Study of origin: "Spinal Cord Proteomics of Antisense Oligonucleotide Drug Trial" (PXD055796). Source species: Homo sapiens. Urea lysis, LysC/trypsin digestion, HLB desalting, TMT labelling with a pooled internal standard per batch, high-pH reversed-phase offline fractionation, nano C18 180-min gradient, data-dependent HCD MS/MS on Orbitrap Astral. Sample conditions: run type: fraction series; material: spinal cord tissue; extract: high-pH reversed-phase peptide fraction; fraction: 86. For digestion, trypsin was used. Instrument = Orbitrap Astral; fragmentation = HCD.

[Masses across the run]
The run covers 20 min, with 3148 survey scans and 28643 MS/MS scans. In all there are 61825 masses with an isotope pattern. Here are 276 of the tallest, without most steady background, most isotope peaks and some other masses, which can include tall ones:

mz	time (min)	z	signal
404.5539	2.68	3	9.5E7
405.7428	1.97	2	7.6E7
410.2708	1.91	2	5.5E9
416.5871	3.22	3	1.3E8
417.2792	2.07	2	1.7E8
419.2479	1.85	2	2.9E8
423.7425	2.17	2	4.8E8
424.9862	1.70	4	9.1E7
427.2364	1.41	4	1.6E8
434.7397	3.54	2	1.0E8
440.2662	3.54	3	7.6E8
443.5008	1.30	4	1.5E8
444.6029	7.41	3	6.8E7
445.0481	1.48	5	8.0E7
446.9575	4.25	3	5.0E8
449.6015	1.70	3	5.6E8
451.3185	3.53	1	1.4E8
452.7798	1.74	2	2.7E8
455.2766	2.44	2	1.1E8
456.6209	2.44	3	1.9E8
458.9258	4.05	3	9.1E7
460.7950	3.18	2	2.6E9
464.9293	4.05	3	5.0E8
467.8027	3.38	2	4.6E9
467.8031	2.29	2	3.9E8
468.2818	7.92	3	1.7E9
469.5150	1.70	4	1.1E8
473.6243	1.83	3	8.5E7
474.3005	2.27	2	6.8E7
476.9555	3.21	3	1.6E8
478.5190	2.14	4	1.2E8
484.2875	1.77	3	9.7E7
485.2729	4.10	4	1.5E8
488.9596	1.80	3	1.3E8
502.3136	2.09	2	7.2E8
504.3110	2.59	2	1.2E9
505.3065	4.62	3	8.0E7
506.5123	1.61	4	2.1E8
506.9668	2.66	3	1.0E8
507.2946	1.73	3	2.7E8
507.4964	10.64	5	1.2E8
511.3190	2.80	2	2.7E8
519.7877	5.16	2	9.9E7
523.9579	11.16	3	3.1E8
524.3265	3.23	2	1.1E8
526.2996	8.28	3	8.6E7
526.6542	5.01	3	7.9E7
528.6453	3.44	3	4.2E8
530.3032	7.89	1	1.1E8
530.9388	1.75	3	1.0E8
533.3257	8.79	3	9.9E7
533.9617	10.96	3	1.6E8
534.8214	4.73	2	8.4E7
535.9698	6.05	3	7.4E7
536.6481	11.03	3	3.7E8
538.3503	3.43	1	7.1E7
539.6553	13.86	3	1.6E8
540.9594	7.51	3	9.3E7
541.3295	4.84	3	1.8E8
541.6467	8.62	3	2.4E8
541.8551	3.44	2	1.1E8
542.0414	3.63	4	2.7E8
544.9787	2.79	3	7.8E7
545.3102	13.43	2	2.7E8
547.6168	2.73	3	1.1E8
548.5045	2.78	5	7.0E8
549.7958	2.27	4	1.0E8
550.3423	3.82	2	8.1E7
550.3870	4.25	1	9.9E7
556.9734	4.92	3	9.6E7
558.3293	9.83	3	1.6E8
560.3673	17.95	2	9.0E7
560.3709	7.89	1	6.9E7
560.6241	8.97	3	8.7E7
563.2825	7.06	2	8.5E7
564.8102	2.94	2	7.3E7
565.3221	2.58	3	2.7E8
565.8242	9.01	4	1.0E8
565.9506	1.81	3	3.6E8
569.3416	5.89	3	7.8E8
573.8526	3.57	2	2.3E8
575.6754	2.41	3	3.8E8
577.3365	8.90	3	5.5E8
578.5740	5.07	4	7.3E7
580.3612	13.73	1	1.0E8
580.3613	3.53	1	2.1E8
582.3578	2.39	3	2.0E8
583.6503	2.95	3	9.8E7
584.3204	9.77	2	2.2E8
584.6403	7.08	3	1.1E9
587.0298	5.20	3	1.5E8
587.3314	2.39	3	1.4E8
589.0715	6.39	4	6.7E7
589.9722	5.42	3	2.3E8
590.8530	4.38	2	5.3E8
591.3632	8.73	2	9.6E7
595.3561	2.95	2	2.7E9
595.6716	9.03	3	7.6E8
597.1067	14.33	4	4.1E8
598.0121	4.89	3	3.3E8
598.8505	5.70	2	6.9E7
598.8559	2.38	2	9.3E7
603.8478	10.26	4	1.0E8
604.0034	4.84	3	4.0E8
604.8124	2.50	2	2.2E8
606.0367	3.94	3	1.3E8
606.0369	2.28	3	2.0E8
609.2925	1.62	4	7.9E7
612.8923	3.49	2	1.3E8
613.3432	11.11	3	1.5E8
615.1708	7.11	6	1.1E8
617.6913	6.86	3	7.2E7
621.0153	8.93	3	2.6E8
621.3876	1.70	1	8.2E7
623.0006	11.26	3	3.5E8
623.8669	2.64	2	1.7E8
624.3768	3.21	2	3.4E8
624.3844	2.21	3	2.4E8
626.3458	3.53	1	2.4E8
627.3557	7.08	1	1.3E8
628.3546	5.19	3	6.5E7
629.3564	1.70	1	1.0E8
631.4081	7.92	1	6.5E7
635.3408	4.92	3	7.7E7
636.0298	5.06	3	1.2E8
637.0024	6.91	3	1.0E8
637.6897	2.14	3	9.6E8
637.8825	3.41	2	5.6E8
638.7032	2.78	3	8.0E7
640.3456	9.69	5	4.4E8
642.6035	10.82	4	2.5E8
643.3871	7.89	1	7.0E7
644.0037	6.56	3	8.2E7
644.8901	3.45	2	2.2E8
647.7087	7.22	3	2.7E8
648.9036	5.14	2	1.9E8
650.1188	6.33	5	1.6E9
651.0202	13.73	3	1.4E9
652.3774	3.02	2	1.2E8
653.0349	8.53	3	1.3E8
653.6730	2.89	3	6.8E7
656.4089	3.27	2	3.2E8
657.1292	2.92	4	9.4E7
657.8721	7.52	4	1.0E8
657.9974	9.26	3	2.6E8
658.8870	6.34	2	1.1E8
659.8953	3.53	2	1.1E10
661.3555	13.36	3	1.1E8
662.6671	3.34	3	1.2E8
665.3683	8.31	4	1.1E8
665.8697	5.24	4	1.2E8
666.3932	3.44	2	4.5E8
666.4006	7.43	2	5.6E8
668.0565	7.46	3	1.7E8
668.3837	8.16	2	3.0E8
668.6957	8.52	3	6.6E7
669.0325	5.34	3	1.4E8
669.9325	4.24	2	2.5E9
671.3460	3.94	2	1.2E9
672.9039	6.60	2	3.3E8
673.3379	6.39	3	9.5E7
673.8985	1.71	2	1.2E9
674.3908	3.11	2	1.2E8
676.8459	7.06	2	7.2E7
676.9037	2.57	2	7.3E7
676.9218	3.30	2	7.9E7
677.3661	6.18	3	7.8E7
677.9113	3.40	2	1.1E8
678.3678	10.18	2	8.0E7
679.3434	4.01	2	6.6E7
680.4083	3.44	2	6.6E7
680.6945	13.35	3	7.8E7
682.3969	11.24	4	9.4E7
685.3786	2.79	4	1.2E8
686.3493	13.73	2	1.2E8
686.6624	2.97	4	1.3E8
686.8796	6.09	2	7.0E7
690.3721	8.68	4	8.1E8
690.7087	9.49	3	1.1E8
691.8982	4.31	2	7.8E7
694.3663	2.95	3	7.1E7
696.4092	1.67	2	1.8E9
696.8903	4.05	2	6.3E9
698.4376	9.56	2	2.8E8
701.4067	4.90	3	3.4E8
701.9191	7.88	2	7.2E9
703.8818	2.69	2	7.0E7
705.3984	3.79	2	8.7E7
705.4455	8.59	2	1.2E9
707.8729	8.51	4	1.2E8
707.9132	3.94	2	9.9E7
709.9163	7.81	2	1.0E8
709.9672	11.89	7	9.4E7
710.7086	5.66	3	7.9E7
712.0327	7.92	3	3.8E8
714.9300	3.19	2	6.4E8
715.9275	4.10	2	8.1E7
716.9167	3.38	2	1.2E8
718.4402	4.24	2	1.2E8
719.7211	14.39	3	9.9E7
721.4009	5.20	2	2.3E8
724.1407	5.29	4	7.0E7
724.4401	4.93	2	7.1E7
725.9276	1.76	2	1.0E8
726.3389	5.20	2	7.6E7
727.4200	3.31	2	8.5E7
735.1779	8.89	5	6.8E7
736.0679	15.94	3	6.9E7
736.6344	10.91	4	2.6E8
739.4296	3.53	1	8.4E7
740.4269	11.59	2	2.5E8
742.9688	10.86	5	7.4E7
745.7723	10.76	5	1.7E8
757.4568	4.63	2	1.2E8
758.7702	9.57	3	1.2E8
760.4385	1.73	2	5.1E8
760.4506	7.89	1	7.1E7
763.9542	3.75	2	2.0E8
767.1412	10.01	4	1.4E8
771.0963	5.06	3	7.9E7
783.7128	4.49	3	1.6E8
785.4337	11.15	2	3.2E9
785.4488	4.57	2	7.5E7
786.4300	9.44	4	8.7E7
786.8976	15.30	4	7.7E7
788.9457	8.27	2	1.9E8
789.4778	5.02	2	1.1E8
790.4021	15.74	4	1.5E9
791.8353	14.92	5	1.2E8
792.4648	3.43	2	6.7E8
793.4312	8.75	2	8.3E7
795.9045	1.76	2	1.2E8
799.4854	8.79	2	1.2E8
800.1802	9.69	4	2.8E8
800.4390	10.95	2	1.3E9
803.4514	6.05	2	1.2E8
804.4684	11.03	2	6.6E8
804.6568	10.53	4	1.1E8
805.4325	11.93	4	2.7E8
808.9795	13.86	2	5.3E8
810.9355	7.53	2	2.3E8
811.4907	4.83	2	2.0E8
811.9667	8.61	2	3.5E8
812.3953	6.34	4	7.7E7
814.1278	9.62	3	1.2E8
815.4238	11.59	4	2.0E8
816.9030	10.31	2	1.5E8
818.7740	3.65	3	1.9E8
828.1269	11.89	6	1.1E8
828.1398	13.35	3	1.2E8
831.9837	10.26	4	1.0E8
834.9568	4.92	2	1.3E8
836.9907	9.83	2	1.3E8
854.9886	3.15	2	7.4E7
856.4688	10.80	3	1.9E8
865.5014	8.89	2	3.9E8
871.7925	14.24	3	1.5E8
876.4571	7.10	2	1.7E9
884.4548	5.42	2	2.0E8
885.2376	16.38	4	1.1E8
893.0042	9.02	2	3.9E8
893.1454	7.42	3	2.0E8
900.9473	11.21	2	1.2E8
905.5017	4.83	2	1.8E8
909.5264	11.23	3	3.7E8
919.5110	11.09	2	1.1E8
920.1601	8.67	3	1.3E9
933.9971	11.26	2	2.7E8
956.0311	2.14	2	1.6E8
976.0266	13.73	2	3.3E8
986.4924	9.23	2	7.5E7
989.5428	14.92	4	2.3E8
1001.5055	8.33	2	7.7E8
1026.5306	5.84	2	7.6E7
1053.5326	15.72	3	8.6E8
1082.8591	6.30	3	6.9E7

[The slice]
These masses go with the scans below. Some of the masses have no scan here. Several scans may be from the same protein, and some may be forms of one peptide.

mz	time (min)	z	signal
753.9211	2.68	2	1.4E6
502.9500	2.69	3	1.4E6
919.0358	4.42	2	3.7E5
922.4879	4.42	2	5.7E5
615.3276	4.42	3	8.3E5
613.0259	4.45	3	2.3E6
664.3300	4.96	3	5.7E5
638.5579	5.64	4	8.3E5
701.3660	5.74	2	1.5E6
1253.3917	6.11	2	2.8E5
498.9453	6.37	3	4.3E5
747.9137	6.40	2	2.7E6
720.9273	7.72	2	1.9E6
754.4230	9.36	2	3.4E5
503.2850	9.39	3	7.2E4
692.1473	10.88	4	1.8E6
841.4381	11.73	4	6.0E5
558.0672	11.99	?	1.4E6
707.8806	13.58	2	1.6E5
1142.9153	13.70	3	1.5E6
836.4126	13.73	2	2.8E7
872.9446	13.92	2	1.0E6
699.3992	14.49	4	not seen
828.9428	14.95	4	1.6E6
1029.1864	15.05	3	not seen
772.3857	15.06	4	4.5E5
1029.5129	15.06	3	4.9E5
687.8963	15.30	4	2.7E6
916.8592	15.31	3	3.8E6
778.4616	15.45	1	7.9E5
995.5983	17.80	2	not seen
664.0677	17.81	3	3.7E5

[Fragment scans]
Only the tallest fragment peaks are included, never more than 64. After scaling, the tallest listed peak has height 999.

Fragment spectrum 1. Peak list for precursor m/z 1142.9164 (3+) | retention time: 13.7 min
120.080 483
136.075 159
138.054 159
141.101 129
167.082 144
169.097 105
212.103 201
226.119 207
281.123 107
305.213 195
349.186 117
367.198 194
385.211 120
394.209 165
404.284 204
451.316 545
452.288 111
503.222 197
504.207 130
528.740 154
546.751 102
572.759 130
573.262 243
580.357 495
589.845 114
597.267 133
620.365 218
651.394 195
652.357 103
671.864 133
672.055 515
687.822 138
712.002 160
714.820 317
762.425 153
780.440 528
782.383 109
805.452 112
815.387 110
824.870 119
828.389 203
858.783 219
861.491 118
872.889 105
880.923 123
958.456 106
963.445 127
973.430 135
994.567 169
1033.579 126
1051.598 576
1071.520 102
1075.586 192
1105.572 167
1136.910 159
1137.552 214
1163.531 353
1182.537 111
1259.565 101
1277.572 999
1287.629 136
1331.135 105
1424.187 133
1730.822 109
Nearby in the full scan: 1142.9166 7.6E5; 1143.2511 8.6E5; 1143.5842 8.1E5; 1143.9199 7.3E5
Top candidate: (+304.21)-SC(+57.02)FEYTANPAGYNPSISIVGTLEAEK(+304.21) (0.90)
Source protein: Integrin alpha-6 (ITGA6, P23229)
Interpreted peaks: y1 at 451.32 | y2 at 580.36 | y3 at 651.39 | y4 at 780.44 | y6 at 994.57 | y7 at 1051.60 | y18++ at 1075.59 | b4 at 828.39 | b7 at 1163.53 | b8 at 1277.57 | y4-H2O at 762.43 | y7-H2O at 1033.58 | b5-H2O at 973.43 | b8-H2O at 1259.57 | precursor-H2O+++ at 1136.91 | int PA-CO at 141.10 | int PA at 169.10 | int NP at 212.10 | int PAG at 226.12 | int PAGYN at 503.22 | imm F at 120.08 | imm Y at 136.08 | intact tag at 305.21

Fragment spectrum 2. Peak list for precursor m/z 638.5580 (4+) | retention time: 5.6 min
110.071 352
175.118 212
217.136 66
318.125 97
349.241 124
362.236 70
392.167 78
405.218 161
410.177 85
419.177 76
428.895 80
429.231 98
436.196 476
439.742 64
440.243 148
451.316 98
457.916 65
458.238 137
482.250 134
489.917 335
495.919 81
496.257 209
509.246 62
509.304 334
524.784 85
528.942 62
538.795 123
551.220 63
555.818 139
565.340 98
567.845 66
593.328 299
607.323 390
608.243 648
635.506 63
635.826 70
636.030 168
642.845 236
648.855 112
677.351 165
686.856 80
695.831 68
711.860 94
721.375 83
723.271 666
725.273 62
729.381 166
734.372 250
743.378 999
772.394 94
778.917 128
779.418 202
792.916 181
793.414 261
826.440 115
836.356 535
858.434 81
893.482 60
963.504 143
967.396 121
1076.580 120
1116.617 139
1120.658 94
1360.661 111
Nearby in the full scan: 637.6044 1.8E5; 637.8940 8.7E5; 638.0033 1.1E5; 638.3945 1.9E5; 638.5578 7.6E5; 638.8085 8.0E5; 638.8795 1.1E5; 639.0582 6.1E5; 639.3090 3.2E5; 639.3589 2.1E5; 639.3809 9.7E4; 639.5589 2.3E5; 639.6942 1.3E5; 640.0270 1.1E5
Top candidate: (+304.21)-GFPYGHLHASNVMLDGDTC(+57.02)R (0.99)
Source protein: PX domain-containing protein kinase-like protein (PXK, Q7Z7A4)
Interpreted peaks: y1 at 175.12 | y3 at 436.20 | y4 at 551.22 | y5 at 608.24 | y6 at 723.27 | y7 at 836.36 | y8 at 967.40 | b1 at 362.24 | b2 at 509.30 | b5 at 826.44 | b6 at 963.50 | b6++ at 482.25 | b7 at 1076.58 | b7++ at 538.80 | b8++ at 607.32 | b8+++ at 405.22 | b9++ at 642.85 | b9+++ at 428.90 | b11++ at 743.38 | b11+++ at 495.92 | b12++ at 792.92 | b12+++ at 528.94 | b13++ at 858.43 | y2-NH3 at 318.13 | b10-H2O++ at 677.35 | b11-H2O++ at 734.37 | int HASN at 410.18 | int NVML at 458.24 | imm H at 110.07 | b9+++ iso1 at 429.23 | b12++ iso1 at 793.41

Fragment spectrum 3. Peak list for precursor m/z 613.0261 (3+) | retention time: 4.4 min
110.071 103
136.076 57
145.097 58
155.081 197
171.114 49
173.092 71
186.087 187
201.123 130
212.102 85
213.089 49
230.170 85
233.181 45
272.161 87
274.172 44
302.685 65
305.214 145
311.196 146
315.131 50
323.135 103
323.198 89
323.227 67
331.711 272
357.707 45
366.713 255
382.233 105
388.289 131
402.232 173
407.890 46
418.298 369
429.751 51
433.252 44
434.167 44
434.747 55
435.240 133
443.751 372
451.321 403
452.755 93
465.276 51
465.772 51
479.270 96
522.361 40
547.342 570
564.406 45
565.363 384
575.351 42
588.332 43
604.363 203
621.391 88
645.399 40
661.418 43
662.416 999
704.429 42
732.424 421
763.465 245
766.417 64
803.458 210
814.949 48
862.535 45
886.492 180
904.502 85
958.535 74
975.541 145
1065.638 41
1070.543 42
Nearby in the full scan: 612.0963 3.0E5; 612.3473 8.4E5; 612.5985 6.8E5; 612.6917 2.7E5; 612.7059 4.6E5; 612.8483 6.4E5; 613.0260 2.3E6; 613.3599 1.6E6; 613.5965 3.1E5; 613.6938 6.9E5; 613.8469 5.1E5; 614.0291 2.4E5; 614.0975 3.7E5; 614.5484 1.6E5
Top candidate: (+304.21)-LEGQATAVTPNK(+304.21) (0.99)
Source protein: Oxysterol-binding protein-related protein 11 (OSBPL11, Q9BXB4)
Interpreted peaks: y1 at 451.32 | y2 at 565.36 | y3 at 662.42 | y3++ at 331.71 | y4 at 763.47 | y4++ at 382.23 | y5 at 862.54 | b1 at 418.30 | b2 at 547.34 | b3 at 604.36 | b4 at 732.42 | b5 at 803.46 | b6 at 904.50 | b7 at 975.54 | y3-NH3++ at 323.20 | b6-H2O at 886.49 | a4 at 704.43 | int AT-CO at 145.10 | int AT-H2O at 155.08 | int AV at 171.11 | int AT at 173.09 | int GQ at 186.09 | int VT at 201.12 | int PN at 212.10 | int TAV at 272.16 | int EGQ at 315.13 | intact tag at 305.21

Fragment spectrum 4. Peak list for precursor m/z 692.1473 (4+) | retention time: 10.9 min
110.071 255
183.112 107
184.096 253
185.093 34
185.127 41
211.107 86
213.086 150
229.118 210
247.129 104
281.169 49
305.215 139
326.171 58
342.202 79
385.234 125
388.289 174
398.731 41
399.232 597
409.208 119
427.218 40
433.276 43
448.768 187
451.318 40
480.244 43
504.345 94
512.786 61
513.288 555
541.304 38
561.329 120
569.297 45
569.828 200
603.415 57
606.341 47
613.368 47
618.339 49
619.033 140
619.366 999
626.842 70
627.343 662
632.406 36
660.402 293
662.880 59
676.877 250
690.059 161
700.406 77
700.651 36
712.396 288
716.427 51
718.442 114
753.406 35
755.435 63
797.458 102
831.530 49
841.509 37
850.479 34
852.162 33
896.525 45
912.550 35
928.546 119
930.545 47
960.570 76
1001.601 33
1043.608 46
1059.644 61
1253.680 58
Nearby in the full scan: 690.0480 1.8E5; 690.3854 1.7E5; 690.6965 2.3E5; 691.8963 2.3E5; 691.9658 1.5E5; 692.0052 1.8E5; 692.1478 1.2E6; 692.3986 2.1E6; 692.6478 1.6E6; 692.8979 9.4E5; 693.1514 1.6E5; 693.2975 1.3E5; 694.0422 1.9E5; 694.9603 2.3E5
Top candidate: SILTVPWVELGGK(+304.21)VSVNC(+57.02)AK(+304.21) (0.30) or none of these (0.70)
Source protein: Oxysterol-binding protein-related protein 11 (OSBPL11, Q9BXB4), if the peptide is right
Interpreted peaks: y1 at 451.32 | y7++ at 541.30 | b7 at 797.46 | b8 at 896.53 | y2-H2O at 504.35 | b2-H2O at 183.11 | intact tag at 305.22

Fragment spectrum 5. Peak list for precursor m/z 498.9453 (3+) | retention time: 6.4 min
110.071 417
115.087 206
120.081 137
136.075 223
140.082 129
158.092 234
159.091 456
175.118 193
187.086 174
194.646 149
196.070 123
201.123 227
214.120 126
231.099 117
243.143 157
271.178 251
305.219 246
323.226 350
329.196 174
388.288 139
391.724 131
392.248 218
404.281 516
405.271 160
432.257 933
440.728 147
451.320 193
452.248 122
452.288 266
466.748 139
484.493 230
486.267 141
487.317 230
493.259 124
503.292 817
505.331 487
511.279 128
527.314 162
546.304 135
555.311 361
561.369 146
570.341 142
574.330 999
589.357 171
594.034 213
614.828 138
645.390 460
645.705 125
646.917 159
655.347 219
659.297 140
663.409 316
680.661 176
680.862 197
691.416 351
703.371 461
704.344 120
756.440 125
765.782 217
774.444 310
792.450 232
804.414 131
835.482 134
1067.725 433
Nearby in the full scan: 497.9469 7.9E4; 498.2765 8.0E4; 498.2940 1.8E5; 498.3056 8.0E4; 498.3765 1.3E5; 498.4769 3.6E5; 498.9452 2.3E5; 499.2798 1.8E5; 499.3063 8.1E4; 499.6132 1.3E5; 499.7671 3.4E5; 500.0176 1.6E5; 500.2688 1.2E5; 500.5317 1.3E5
Top candidate: (+304.21)-VTWTEAAGSIR (0.99)
Source protein: Quinone oxidoreductase-like protein 1 (CRYZL1, O95825)
Interpreted peaks: y1 at 175.12 | y4 at 432.26 | y5 at 503.29 | y6 at 574.33 | y7 at 703.37 | y8 at 804.41 | b1 at 404.28 | b2 at 505.33 | b3 at 691.42 | b4 at 792.45 | y1-NH3 at 158.09 | y2-NH3 at 271.18 | y5-NH3 at 486.27 | y5-H2O++ at 243.14 | b2-H2O at 487.32 | b4-H2O at 774.44 | a3 at 663.41 | int SI at 201.12 | imm W at 159.09

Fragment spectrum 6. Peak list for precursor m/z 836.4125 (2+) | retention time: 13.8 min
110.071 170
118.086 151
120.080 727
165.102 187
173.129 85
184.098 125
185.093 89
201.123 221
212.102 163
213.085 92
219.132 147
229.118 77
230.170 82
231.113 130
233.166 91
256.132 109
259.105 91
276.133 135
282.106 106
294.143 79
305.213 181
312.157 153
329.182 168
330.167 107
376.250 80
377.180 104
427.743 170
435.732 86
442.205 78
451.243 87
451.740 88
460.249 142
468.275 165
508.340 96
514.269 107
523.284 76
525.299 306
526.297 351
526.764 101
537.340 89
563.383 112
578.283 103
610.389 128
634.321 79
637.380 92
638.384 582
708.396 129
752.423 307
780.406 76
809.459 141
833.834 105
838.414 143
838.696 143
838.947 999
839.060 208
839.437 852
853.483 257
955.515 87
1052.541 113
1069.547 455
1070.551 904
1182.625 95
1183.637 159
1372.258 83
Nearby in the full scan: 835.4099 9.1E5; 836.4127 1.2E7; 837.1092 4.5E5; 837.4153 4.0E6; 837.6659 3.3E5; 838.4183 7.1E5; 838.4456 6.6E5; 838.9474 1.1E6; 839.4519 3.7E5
Top candidate: no confident match

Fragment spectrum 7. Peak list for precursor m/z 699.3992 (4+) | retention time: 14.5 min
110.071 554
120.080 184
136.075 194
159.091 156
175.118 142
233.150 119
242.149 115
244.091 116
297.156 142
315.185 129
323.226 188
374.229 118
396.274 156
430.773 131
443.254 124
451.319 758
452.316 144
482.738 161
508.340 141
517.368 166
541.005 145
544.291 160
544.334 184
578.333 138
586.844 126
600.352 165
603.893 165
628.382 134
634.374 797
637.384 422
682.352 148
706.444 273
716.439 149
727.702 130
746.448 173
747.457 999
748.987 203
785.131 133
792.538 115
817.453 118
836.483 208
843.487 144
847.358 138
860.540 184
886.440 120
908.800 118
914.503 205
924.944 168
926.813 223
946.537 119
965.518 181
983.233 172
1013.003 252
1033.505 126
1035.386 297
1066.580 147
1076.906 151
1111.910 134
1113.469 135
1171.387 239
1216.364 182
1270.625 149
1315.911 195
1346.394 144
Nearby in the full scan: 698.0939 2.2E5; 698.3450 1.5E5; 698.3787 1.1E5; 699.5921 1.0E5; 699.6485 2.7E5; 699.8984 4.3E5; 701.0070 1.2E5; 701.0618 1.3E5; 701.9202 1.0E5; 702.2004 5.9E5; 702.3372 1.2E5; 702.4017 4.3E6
Top candidate: (+304.21)-ESLILQVSVLTDQVEAQGEK(+304.21) (0.90)
Source protein: Liprin-beta-2 (PPFIBP2, Q8ND30)
Interpreted peaks: y1 at 451.32 | y3 at 637.38 | y5 at 836.48 | y6 at 965.52 | b3 at 634.37 | b4 at 747.46 | b5 at 860.54

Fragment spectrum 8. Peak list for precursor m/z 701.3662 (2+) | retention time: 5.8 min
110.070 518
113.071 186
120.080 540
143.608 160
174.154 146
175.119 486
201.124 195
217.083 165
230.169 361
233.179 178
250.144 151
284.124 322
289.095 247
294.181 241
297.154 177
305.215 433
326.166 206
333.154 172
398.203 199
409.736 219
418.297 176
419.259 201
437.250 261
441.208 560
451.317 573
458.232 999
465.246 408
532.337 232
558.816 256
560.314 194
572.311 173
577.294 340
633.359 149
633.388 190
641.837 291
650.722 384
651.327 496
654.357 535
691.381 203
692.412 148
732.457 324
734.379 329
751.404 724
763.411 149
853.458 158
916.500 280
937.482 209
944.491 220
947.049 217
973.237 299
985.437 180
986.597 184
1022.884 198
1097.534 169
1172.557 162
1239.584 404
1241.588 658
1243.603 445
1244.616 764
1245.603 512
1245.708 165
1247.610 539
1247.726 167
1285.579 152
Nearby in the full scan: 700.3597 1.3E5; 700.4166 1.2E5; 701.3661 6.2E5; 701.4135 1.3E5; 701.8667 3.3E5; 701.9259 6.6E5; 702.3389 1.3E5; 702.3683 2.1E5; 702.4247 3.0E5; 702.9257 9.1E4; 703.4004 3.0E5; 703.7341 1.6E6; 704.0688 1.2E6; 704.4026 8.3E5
Top candidate: (+304.21)-C(+57.02)WPPVPGER (0.99)
Source protein: Glutathione hydrolase 5 proenzyme (GGT5, P36269)
Interpreted peaks: y1 at 175.12 | y4 at 458.23 | y6 at 654.36 | y7 at 751.40 | y8 at 937.48 | b1 at 465.25 | b2 at 651.33 | b5 at 944.49 | y4-NH3 at 441.21 | y7-NH3 at 734.38 | a1 at 437.25 | a5 at 916.50 | int PGE at 284.12 | int PPV at 294.18 | int PPVPGE at 577.29 | intact tag at 305.22

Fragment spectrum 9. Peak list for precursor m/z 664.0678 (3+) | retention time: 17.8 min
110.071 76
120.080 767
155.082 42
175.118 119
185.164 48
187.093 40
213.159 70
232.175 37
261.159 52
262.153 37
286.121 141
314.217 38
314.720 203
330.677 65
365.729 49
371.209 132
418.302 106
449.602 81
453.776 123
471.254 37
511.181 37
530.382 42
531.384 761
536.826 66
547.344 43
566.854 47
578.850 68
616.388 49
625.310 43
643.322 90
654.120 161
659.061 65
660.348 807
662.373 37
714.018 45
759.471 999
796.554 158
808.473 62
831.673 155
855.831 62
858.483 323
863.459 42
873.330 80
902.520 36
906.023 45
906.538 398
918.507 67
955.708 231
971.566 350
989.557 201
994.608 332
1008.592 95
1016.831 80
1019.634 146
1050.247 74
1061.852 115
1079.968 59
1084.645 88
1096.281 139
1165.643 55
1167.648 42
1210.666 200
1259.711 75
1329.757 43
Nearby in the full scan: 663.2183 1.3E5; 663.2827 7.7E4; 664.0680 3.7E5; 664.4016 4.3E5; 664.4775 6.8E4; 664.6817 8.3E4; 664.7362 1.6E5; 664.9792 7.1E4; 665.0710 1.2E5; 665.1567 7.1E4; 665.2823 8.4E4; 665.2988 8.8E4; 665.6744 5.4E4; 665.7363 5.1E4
Top candidate: (+304.21)-LLPMFIIVVPGMISR (0.99)
Source protein: Sodium/myo-inositol cotransporter (SLC5A3, P53794)
Interpreted peaks: y1 at 175.12 | y2 at 262.15 | y6 at 660.35 | y6++ at 330.68 | y8 at 858.48 | y9 at 971.57 | y10 at 1084.65 | b1 at 418.30 | b2 at 531.38 | b4 at 759.47 | b5 at 906.54 | b6 at 1019.63 | y6-NH3 at 643.32 | y7-H2O++ at 371.21 | int PG at 155.08 | int IV-CO at 185.16 | int IV at 213.16 | int FI at 261.16 | int PGM at 286.12 | imm F at 120.08

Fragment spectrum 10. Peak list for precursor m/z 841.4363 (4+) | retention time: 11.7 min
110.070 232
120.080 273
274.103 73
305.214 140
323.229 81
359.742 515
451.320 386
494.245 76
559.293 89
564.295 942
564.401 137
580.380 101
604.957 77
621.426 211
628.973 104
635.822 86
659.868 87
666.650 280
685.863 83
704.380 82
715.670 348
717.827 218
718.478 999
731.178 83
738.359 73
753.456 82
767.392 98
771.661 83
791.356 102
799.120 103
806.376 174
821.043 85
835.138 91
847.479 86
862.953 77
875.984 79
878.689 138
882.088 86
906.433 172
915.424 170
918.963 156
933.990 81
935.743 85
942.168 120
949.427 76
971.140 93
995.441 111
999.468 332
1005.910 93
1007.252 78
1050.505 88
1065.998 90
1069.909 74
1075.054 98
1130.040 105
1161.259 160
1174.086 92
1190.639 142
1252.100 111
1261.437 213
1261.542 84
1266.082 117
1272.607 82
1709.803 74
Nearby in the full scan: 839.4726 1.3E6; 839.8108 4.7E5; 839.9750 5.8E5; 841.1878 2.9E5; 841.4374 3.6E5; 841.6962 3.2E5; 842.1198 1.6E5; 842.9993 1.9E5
Top candidate: (+304.21)-GSDPSTHQRPPSEMADFLSDAIPGLK(+304.21) at M+1 (0.90)
Source protein: TBC1 domain family member 15 (TBC1D15, Q8TC07)
Interpreted peaks: y1 at 451.32 | y2 at 564.40 | y3 at 621.43 | y4 at 718.48 | y4++ at 359.74 | b3 at 564.30 | b9++ at 635.82 | b14++ at 906.43 | b16++ at 999.47 | b16+++ at 666.65 | b17+++ at 715.67 | b21++ at 1266.08 | b22+++ at 882.09 | b25+++ at 971.14 | b12-H2O++ at 767.39 | int SDA at 274.10 | imm H at 110.07 | imm F at 120.08 | intact tag at 305.21

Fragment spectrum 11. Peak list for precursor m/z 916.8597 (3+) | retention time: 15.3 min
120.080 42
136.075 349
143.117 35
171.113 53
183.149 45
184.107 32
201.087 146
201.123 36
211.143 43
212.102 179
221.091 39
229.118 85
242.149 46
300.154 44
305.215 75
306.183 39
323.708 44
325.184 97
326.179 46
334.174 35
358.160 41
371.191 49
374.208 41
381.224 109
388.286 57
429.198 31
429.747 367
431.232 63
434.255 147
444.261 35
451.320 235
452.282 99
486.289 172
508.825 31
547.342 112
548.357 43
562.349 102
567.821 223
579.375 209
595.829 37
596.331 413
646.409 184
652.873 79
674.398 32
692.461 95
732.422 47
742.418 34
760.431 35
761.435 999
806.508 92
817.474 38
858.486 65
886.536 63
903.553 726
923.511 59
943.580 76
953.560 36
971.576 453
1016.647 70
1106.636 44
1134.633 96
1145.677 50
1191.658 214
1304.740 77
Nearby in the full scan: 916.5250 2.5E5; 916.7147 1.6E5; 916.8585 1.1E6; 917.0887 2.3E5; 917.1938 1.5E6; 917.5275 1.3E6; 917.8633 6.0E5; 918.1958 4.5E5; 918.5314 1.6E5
Top candidate: (+304.21)-EIVDPLYGIAEVEIPNIQK(+304.21) (0.99)
Source protein: Rho GTPase-activating protein 17 (ARHGAP17, Q68EM7)
Interpreted peaks: y1 at 451.32 | y2 at 579.38 | y3 at 692.46 | y4 at 806.51 | y5 at 903.55 | y5++ at 452.28 | y6 at 1016.65 | y6++ at 508.83 | y7 at 1145.68 | b1 at 434.26 | b2 at 547.34 | b3 at 646.41 | b4 at 761.44 | b5 at 858.49 | b6 at 971.58 | b7 at 1134.63 | b8 at 1191.66 | b9 at 1304.74 | y2-NH3 at 562.35 | y5-NH3 at 886.54 | b6-H2O at 953.56 | a6 at 943.58 | a7 at 1106.64 | int GI-CO at 143.12 | int GI at 171.11 | int PL-CO at 183.15 | int PN-CO at 184.11 | int AE at 201.09 | int EV-CO at 201.12 | int PL at 211.14 | int PN at 212.10 | int YG at 221.09 | int EV at 229.12 | int IQ at 242.15 | int AEV at 300.15 | int IPN at 325.18 | int LYG at 334.17 | int EVE at 358.16 | int GIAE at 371.19 | int PLY at 374.21 | int AEVE at 429.20 | imm Y at 136.08 | intact tag at 305.22

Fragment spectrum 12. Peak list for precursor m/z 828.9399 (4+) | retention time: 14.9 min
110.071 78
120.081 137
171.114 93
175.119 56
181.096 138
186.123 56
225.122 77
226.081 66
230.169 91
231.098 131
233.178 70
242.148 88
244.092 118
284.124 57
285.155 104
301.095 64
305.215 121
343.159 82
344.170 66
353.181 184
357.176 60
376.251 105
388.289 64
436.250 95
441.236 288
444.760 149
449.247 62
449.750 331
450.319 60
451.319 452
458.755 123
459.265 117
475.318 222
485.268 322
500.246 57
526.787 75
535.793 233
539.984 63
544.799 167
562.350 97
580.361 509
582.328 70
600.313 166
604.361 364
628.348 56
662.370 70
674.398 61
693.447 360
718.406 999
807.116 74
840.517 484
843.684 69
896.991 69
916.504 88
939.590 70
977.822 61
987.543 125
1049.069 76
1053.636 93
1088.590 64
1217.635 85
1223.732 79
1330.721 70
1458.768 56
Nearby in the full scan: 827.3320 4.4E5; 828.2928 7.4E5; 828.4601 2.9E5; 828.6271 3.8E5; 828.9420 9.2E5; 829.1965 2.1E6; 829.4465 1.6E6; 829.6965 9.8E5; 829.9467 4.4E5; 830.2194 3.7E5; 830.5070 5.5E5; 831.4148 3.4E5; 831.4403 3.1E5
Top candidate: (+304.21)-AVENPTATEIQDVC(+57.02)SAVGLNVFLEK(+304.21) (0.90)
Source protein: Signal recognition particle 19 kDa protein (SRP19, P09132)
Interpreted peaks: y1 at 451.32 | y2 at 580.36 | y3 at 693.45 | y4 at 840.52 | y5 at 939.59 | y6 at 1053.64 | y8 at 1223.73 | b1 at 376.25 | b2 at 475.32 | b3 at 604.36 | b4 at 718.41 | b6 at 916.50 | b7 at 987.54 | b8 at 1088.59 | b9 at 1217.64 | b10 at 1330.72 | b11 at 1458.77 | y2-H2O at 562.35 | int AV at 171.11 | int EN-H2O at 226.08 | int TE at 231.10 | int IQ at 242.15 | int EN at 244.09 | int GLN at 285.16 | int VEN at 343.16 | int IQD at 357.18 | imm F at 120.08 | intact tag at 305.22

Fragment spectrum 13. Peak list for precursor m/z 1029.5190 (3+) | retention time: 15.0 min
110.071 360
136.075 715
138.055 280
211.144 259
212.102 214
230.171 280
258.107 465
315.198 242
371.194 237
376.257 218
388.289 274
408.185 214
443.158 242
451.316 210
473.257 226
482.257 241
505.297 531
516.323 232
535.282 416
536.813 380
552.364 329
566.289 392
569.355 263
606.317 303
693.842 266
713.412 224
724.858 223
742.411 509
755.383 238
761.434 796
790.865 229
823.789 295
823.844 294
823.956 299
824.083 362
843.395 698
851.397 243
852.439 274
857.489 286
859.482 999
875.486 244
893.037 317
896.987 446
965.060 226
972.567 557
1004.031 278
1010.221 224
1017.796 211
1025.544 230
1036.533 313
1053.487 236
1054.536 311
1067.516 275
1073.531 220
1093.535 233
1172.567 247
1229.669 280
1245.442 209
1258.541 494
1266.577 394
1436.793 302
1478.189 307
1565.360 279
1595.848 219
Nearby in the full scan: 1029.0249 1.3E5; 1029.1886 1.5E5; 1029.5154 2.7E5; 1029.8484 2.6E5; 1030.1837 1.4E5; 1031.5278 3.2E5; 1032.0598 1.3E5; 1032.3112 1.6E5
Top candidate: (+304.21)-AEPGSLLQEYINSINSC(+57.02)YPEEIVR at M+1 (0.90)
Source protein: Sperm-associated antigen 6 (SPAG6, O75602)
Interpreted peaks: y4 at 516.32 | y6 at 742.41 | y10 at 1266.58 | y13++ at 790.87 | b1 at 376.26 | b2 at 505.30 | b6 at 859.48 | b7 at 972.57 | b9 at 1229.67 | y12-H2O++ at 724.86 | int LQE at 371.19 | imm Y at 136.08

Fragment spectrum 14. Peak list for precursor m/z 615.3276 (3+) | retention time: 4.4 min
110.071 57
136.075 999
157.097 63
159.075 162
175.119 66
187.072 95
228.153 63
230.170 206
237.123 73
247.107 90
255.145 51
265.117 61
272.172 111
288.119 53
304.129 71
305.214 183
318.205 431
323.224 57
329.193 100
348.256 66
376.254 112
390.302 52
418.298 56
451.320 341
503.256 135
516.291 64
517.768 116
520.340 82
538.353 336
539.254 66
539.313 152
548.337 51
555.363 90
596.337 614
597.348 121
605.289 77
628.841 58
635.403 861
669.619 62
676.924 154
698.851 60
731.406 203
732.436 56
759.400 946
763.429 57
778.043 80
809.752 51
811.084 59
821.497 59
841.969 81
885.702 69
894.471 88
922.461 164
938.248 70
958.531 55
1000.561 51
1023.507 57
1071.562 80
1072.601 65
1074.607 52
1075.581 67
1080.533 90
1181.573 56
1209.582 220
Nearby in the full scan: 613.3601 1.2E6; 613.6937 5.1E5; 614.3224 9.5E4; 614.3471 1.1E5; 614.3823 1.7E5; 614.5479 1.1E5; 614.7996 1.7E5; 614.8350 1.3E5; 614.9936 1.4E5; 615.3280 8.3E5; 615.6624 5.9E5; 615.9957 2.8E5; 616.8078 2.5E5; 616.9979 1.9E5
Top candidate: (+304.21)-AYGYYTGEPSK(+304.21) (0.99)
Source protein: Glutathione S-transferase 3, mitochondrial (MGST3, O14880)
Interpreted peaks: y1 at 451.32 | y2 at 538.35 | y3 at 635.40 | y3++ at 318.21 | b1 at 376.25 | b2 at 539.31 | b3 at 596.34 | b4 at 759.40 | b5 at 922.46 | b6 at 1023.51 | b7 at 1080.53 | b8 at 1209.58 | y2-H2O at 520.34 | a1 at 348.26 | a4 at 731.41 | a5 at 894.47 | a8 at 1181.57 | int TG at 159.08 | int GE at 187.07 | int YT-CO at 237.12 | int YT-H2O at 247.11 | int YT at 265.12 | int TGE at 288.12 | imm Y at 136.08 | intact tag at 305.21

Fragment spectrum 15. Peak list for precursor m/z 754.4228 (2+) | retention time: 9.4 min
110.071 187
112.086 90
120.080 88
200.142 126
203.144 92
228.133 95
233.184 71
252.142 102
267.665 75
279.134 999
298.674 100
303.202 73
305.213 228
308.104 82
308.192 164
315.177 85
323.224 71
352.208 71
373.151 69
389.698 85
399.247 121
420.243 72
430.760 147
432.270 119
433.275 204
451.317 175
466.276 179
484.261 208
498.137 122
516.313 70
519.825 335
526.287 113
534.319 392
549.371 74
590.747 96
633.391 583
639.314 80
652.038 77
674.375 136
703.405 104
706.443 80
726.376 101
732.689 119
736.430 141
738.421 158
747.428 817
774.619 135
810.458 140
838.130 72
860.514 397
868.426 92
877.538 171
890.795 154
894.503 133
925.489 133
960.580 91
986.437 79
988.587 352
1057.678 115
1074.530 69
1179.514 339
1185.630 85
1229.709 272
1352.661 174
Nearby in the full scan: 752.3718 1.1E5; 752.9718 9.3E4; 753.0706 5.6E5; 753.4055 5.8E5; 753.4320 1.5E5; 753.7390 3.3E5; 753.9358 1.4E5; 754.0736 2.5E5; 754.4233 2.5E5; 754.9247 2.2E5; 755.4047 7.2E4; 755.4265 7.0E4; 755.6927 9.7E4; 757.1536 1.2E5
Top candidate: (+304.21)-QTVNLQLQPY (0.99)
Source protein: Apolipoprotein B-100 (APOB, P04114)
Interpreted peaks: y2 at 279.13 | b1 at 433.28 | b2 at 534.32 | b3 at 633.39 | b4 at 747.43 | b5 at 860.51 | b6 at 988.59 | b8 at 1229.71 | b2-H2O at 516.31 | a6 at 960.58 | intact tag at 305.21

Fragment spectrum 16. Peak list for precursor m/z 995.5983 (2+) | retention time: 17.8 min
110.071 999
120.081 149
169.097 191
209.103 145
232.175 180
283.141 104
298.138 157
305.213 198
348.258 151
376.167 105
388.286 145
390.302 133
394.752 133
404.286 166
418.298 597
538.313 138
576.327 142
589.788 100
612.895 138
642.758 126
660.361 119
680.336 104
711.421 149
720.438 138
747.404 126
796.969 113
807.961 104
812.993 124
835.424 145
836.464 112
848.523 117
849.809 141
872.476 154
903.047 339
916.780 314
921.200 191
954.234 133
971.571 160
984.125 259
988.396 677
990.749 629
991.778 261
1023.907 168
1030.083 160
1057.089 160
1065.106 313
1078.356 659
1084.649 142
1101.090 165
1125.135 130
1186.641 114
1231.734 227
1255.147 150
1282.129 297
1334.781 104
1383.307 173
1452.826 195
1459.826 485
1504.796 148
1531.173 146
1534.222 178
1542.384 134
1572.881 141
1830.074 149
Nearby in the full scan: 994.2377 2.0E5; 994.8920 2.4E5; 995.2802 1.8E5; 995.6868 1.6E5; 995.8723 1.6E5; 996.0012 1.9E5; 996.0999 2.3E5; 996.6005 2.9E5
Same neutral mass as scan 9, at another charge and at about the same time. Shared peaks include that scan's b1, y6, y9 and y10.
Top candidate: (+304.21)-LLPMFIIVVPGMISR (0.90)
Source protein: Sodium/myo-inositol cotransporter (SLC5A3, P53794)
Interpreted peaks: y6 at 660.36 | y9 at 971.57 | y10 at 1084.65 | y11 at 1231.73 | y13 at 1459.83 | y14 at 1572.88 | b1 at 418.30 | a1 at 390.30 | imm F at 120.08 | intact tag at 305.21

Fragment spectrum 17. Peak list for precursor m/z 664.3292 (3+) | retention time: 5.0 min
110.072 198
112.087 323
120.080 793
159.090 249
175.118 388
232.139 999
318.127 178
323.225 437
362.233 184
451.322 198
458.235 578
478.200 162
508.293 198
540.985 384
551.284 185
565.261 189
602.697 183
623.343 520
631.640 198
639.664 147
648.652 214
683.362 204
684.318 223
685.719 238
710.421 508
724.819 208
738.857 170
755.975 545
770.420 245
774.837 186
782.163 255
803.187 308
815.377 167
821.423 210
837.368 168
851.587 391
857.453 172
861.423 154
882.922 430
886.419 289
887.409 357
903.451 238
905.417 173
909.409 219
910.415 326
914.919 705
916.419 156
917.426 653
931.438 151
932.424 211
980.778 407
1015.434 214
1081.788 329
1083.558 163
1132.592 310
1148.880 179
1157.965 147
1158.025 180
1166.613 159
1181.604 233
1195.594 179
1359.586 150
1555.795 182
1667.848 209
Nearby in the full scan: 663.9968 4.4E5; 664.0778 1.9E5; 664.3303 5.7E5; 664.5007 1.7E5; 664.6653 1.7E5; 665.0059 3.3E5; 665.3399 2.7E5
Top candidate: (+304.21)-GFNFSTESMARPEGR at M+1 (0.99)
Source protein: Glutathione hydrolase 5 proenzyme (GGT5, P36269)
Interpreted peaks: y1 at 175.12 | y2 at 232.14 | y4 at 458.24 | y8 at 903.45 | y12++ at 684.32 | b1 at 362.23 | b3 at 623.34 | b4 at 770.42 | b5 at 857.45 | y8-NH3 at 886.42 | int STE at 318.13 | imm R-NH3 at 112.09 | imm F at 120.08

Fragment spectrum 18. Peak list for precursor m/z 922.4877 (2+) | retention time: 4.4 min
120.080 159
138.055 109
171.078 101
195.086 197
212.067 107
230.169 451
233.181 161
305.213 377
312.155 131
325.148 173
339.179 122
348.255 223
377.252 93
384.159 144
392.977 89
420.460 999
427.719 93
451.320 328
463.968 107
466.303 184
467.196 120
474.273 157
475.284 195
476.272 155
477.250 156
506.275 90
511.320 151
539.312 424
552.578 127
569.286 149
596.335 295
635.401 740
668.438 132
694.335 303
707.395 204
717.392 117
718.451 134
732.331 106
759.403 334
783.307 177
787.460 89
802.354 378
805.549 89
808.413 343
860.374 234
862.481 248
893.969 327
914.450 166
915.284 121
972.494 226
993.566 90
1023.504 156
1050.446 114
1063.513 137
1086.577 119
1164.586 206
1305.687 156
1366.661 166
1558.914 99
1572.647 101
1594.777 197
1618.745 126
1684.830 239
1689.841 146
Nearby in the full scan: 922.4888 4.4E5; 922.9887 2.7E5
The same neutral mass as scan 14, at another charge and at about the same time. The peaks in common include that scan's b2, b3, b4, b6, y1 and y3.
Top candidate: (+304.21)-AYGYYTGEPSK(+304.21) (0.98)
Source protein: Glutathione S-transferase 3, mitochondrial (MGST3, O14880)
Interpreted peaks: y1 at 451.32 | y3 at 635.40 | y9 at 1305.69 | b2 at 539.31 | b3 at 596.34 | b4 at 759.40 | b6 at 1023.50 | a1 at 348.26 | a2 at 511.32 | intact tag at 305.21

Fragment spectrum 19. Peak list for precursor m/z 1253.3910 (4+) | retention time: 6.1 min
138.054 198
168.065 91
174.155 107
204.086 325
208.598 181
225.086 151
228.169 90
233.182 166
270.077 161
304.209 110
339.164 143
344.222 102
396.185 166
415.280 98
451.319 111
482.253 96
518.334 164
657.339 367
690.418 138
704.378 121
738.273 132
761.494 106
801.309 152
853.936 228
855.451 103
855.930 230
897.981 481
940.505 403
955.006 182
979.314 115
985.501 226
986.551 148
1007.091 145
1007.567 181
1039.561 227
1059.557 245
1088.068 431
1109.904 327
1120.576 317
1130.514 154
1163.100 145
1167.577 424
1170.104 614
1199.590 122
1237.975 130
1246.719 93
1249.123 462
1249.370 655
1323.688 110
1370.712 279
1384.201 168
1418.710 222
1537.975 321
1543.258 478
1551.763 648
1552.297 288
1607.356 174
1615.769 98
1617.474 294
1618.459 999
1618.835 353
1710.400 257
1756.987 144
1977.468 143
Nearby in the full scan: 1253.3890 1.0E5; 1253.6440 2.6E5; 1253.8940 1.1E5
Top candidate: no confident match

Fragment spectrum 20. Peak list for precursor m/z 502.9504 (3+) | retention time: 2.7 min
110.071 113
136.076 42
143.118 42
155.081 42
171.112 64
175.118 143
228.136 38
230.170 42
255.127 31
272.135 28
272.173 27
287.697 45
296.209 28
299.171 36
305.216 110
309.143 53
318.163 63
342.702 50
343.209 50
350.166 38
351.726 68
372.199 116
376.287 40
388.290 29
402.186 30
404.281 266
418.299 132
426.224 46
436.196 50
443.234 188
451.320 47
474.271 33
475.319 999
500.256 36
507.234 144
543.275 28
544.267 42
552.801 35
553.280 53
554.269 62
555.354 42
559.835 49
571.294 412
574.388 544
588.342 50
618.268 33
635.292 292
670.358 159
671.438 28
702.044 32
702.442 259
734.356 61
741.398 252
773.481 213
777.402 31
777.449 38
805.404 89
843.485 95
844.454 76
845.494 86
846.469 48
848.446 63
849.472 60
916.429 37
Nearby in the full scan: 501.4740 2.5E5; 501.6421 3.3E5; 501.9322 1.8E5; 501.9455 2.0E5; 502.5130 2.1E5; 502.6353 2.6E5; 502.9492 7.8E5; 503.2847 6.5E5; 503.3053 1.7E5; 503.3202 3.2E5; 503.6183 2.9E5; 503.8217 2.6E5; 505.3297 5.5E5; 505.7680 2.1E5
Top candidate: (+304.21)-VAVQAVQAM(+15.99)NR (0.99)
Source protein: Guanylate kinase (GUK1, Q16774)
Interpreted peaks: y1 at 175.12 | y3 at 436.20 | y4 at 507.23 | y5 at 635.29 | y6 at 734.36 | y7 at 805.40 | b1 at 404.28 | b2 at 475.32 | b3 at 574.39 | b4 at 702.44 | b5 at 773.48 | y2-NH3 at 272.14 | y3-CH4SO at 372.20 | y4-CH4SO at 443.23 | y5-CH4SO at 571.29 | y5-NH3 at 618.27 | y6-CH4SO at 670.36 | y7-CH4SO at 741.40 | y8-NH3 at 916.43 | a1 at 376.29 | int AV-CO at 143.12 | int AV at 171.11 | int VQ at 228.14 | int AVQ at 299.17 | intact tag at 305.22

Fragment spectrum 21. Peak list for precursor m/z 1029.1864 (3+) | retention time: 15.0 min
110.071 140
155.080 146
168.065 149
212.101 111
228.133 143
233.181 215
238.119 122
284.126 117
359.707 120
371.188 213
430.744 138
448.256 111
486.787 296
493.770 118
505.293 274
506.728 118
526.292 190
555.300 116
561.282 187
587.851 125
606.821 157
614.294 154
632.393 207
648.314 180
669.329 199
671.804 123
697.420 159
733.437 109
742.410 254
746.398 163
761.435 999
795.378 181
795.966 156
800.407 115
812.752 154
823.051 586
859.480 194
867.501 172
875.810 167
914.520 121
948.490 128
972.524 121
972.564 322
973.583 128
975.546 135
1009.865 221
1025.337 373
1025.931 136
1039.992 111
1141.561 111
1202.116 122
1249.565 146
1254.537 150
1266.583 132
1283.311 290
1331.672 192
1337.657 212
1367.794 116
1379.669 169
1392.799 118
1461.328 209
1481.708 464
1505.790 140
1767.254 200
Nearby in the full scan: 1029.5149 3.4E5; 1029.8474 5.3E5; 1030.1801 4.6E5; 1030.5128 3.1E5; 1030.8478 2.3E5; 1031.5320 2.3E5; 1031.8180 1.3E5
Top candidate: (+304.21)-AEPGSLLQEYINSINSC(+57.02)YPEEIVR (0.90)
Source protein: Sperm-associated antigen 6 (SPAG6, O75602)
Interpreted peaks: y6 at 742.41 | y10 at 1266.58 | y11 at 1379.67 | b2 at 505.29 | b5 at 746.40 | b6 at 859.48 | b7 at 972.56 | b11 at 1505.79 | y10-NH3 at 1249.57

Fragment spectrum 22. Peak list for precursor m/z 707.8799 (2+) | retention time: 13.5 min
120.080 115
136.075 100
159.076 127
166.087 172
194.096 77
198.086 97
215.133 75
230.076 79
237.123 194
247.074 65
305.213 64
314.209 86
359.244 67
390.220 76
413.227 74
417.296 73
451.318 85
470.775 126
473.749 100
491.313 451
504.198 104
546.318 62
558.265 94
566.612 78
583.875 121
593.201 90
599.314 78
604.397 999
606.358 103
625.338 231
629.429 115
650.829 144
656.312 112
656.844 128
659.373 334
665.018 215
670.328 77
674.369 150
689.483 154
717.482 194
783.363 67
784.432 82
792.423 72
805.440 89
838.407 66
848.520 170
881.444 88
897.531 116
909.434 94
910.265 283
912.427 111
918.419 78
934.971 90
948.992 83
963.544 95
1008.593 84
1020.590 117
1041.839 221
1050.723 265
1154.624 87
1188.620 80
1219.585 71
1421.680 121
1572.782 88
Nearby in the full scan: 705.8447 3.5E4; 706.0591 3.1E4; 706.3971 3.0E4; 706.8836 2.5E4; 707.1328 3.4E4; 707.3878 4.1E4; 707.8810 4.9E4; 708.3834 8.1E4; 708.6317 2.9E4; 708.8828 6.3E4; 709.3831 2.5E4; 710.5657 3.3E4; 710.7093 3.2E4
Top candidate: (+304.21)-SVLIMDGASAF (0.99)
Source protein: Quinone oxidoreductase-like protein 1 (CRYZL1, O95825)
Interpreted peaks: y1 at 166.09 | y2 at 237.12 | b2 at 491.31 | b3 at 604.40 | b4 at 717.48 | b5 at 848.52 | b6 at 963.54 | a4 at 689.48 | imm F at 120.08 | intact tag at 305.21

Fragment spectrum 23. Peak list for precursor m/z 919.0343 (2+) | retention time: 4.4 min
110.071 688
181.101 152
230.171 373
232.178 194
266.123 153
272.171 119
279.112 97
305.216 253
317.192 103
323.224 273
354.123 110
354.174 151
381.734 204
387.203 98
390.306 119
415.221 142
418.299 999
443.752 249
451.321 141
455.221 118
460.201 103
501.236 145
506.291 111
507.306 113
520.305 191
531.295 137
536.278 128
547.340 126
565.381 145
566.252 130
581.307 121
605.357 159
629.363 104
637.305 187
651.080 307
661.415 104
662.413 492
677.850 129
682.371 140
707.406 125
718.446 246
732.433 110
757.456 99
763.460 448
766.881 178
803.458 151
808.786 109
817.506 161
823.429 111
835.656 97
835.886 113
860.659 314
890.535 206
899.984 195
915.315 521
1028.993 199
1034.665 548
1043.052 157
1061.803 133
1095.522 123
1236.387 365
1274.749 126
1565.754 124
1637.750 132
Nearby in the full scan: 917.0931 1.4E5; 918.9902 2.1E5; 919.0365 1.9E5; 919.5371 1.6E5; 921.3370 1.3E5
The same neutral mass as scan 3, at another charge and at about the same time. Recurring here: scan 3's b1, b2, b4, b5, y1, y3 and y4.
Top candidate: (+304.21)-LEGQATAVTPNK(+304.21) (0.99)
Source protein: Oxysterol-binding protein-related protein 11 (OSBPL11, Q9BXB4)
Interpreted peaks: y1 at 451.32 | y3 at 662.41 | y4 at 763.46 | b1 at 418.30 | b2 at 547.34 | b4 at 732.43 | b5 at 803.46 | a1 at 390.31 | intact tag at 305.22

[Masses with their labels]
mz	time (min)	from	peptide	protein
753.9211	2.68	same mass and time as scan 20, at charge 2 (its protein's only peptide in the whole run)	(+304.21)-VAVQAVQAM(+15.99)NR	GUK1 (rests on one peptide)
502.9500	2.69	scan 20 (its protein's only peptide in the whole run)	(+304.21)-VAVQAVQAM(+15.99)NR	GUK1 (rests on one peptide)
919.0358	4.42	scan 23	(+304.21)-LEGQATAVTPNK(+304.21)	OSBPL11
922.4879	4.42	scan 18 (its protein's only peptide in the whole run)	(+304.21)-AYGYYTGEPSK(+304.21)	MGST3 (rests on one peptide)
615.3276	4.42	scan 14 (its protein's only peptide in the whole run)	(+304.21)-AYGYYTGEPSK(+304.21)	MGST3 (rests on one peptide)
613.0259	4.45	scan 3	(+304.21)-LEGQATAVTPNK(+304.21)	OSBPL11
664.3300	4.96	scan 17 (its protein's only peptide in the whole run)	(+304.21)-GFNFSTESMARPEGR at M+1	GGT5 (rests on one peptide)
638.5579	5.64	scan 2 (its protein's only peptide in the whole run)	(+304.21)-GFPYGHLHASNVMLDGDTC(+57.02)R	PXK (rests on one peptide)
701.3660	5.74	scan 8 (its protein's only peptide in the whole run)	(+304.21)-C(+57.02)WPPVPGER	GGT5 (rests on one peptide)
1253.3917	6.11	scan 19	unknown	-
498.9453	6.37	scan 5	(+304.21)-VTWTEAAGSIR	CRYZL1
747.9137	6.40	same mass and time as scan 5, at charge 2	(+304.21)-VTWTEAAGSIR	CRYZL1
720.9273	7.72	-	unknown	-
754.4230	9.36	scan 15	(+304.21)-QTVNLQLQPY	APOB
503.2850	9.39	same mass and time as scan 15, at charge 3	(+304.21)-QTVNLQLQPY	APOB
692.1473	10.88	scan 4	SILTVPWVELGGK(+304.21)VSVNC(+57.02)AK(+304.21) (only a guess)	OSBPL11, if the peptide is right
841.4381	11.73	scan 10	(+304.21)-GSDPSTHQRPPSEMADFLSDAIPGLK(+304.21) at M+1	TBC1D15
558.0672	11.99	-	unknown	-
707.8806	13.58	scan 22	(+304.21)-SVLIMDGASAF	CRYZL1
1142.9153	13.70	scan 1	(+304.21)-SC(+57.02)FEYTANPAGYNPSISIVGTLEAEK(+304.21)	ITGA6
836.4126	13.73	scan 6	unknown	-
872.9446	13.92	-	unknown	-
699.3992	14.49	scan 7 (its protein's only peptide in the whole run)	(+304.21)-ESLILQVSVLTDQVEAQGEK(+304.21)	PPFIBP2 (rests on one peptide)
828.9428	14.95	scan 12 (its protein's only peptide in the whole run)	(+304.21)-AVENPTATEIQDVC(+57.02)SAVGLNVFLEK(+304.21)	SRP19 (rests on one peptide)
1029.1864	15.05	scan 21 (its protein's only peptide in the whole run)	(+304.21)-AEPGSLLQEYINSINSC(+57.02)YPEEIVR	SPAG6 (rests on one peptide)
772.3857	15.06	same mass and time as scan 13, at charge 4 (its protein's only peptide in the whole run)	(+304.21)-AEPGSLLQEYINSINSC(+57.02)YPEEIVR at M+1	SPAG6 (rests on one peptide)
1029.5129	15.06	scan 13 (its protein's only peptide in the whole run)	(+304.21)-AEPGSLLQEYINSINSC(+57.02)YPEEIVR at M+1	SPAG6 (rests on one peptide)
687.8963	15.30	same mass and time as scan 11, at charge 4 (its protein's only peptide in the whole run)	(+304.21)-EIVDPLYGIAEVEIPNIQK(+304.21)	ARHGAP17 (rests on one peptide)
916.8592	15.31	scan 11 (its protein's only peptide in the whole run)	(+304.21)-EIVDPLYGIAEVEIPNIQK(+304.21)	ARHGAP17 (rests on one peptide)
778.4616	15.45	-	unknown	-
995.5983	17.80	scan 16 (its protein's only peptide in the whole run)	(+304.21)-LLPMFIIVVPGMISR	SLC5A3 (rests on one peptide)
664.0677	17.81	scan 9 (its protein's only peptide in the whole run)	(+304.21)-LLPMFIIVVPGMISR	SLC5A3 (rests on one peptide)

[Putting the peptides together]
- Scans 5 and 22: 2 peptides of Quinone oxidoreductase-like protein 1 (CRYZL1, O95825). These scans cover residues 117-127 and 147-157 of its 349 residues.
- Scans 8 and 17: 2 peptides of Glutathione hydrolase 5 proenzyme (GGT5, P36269). These scans cover residues 301-315 and 458-466 of its 586 residues.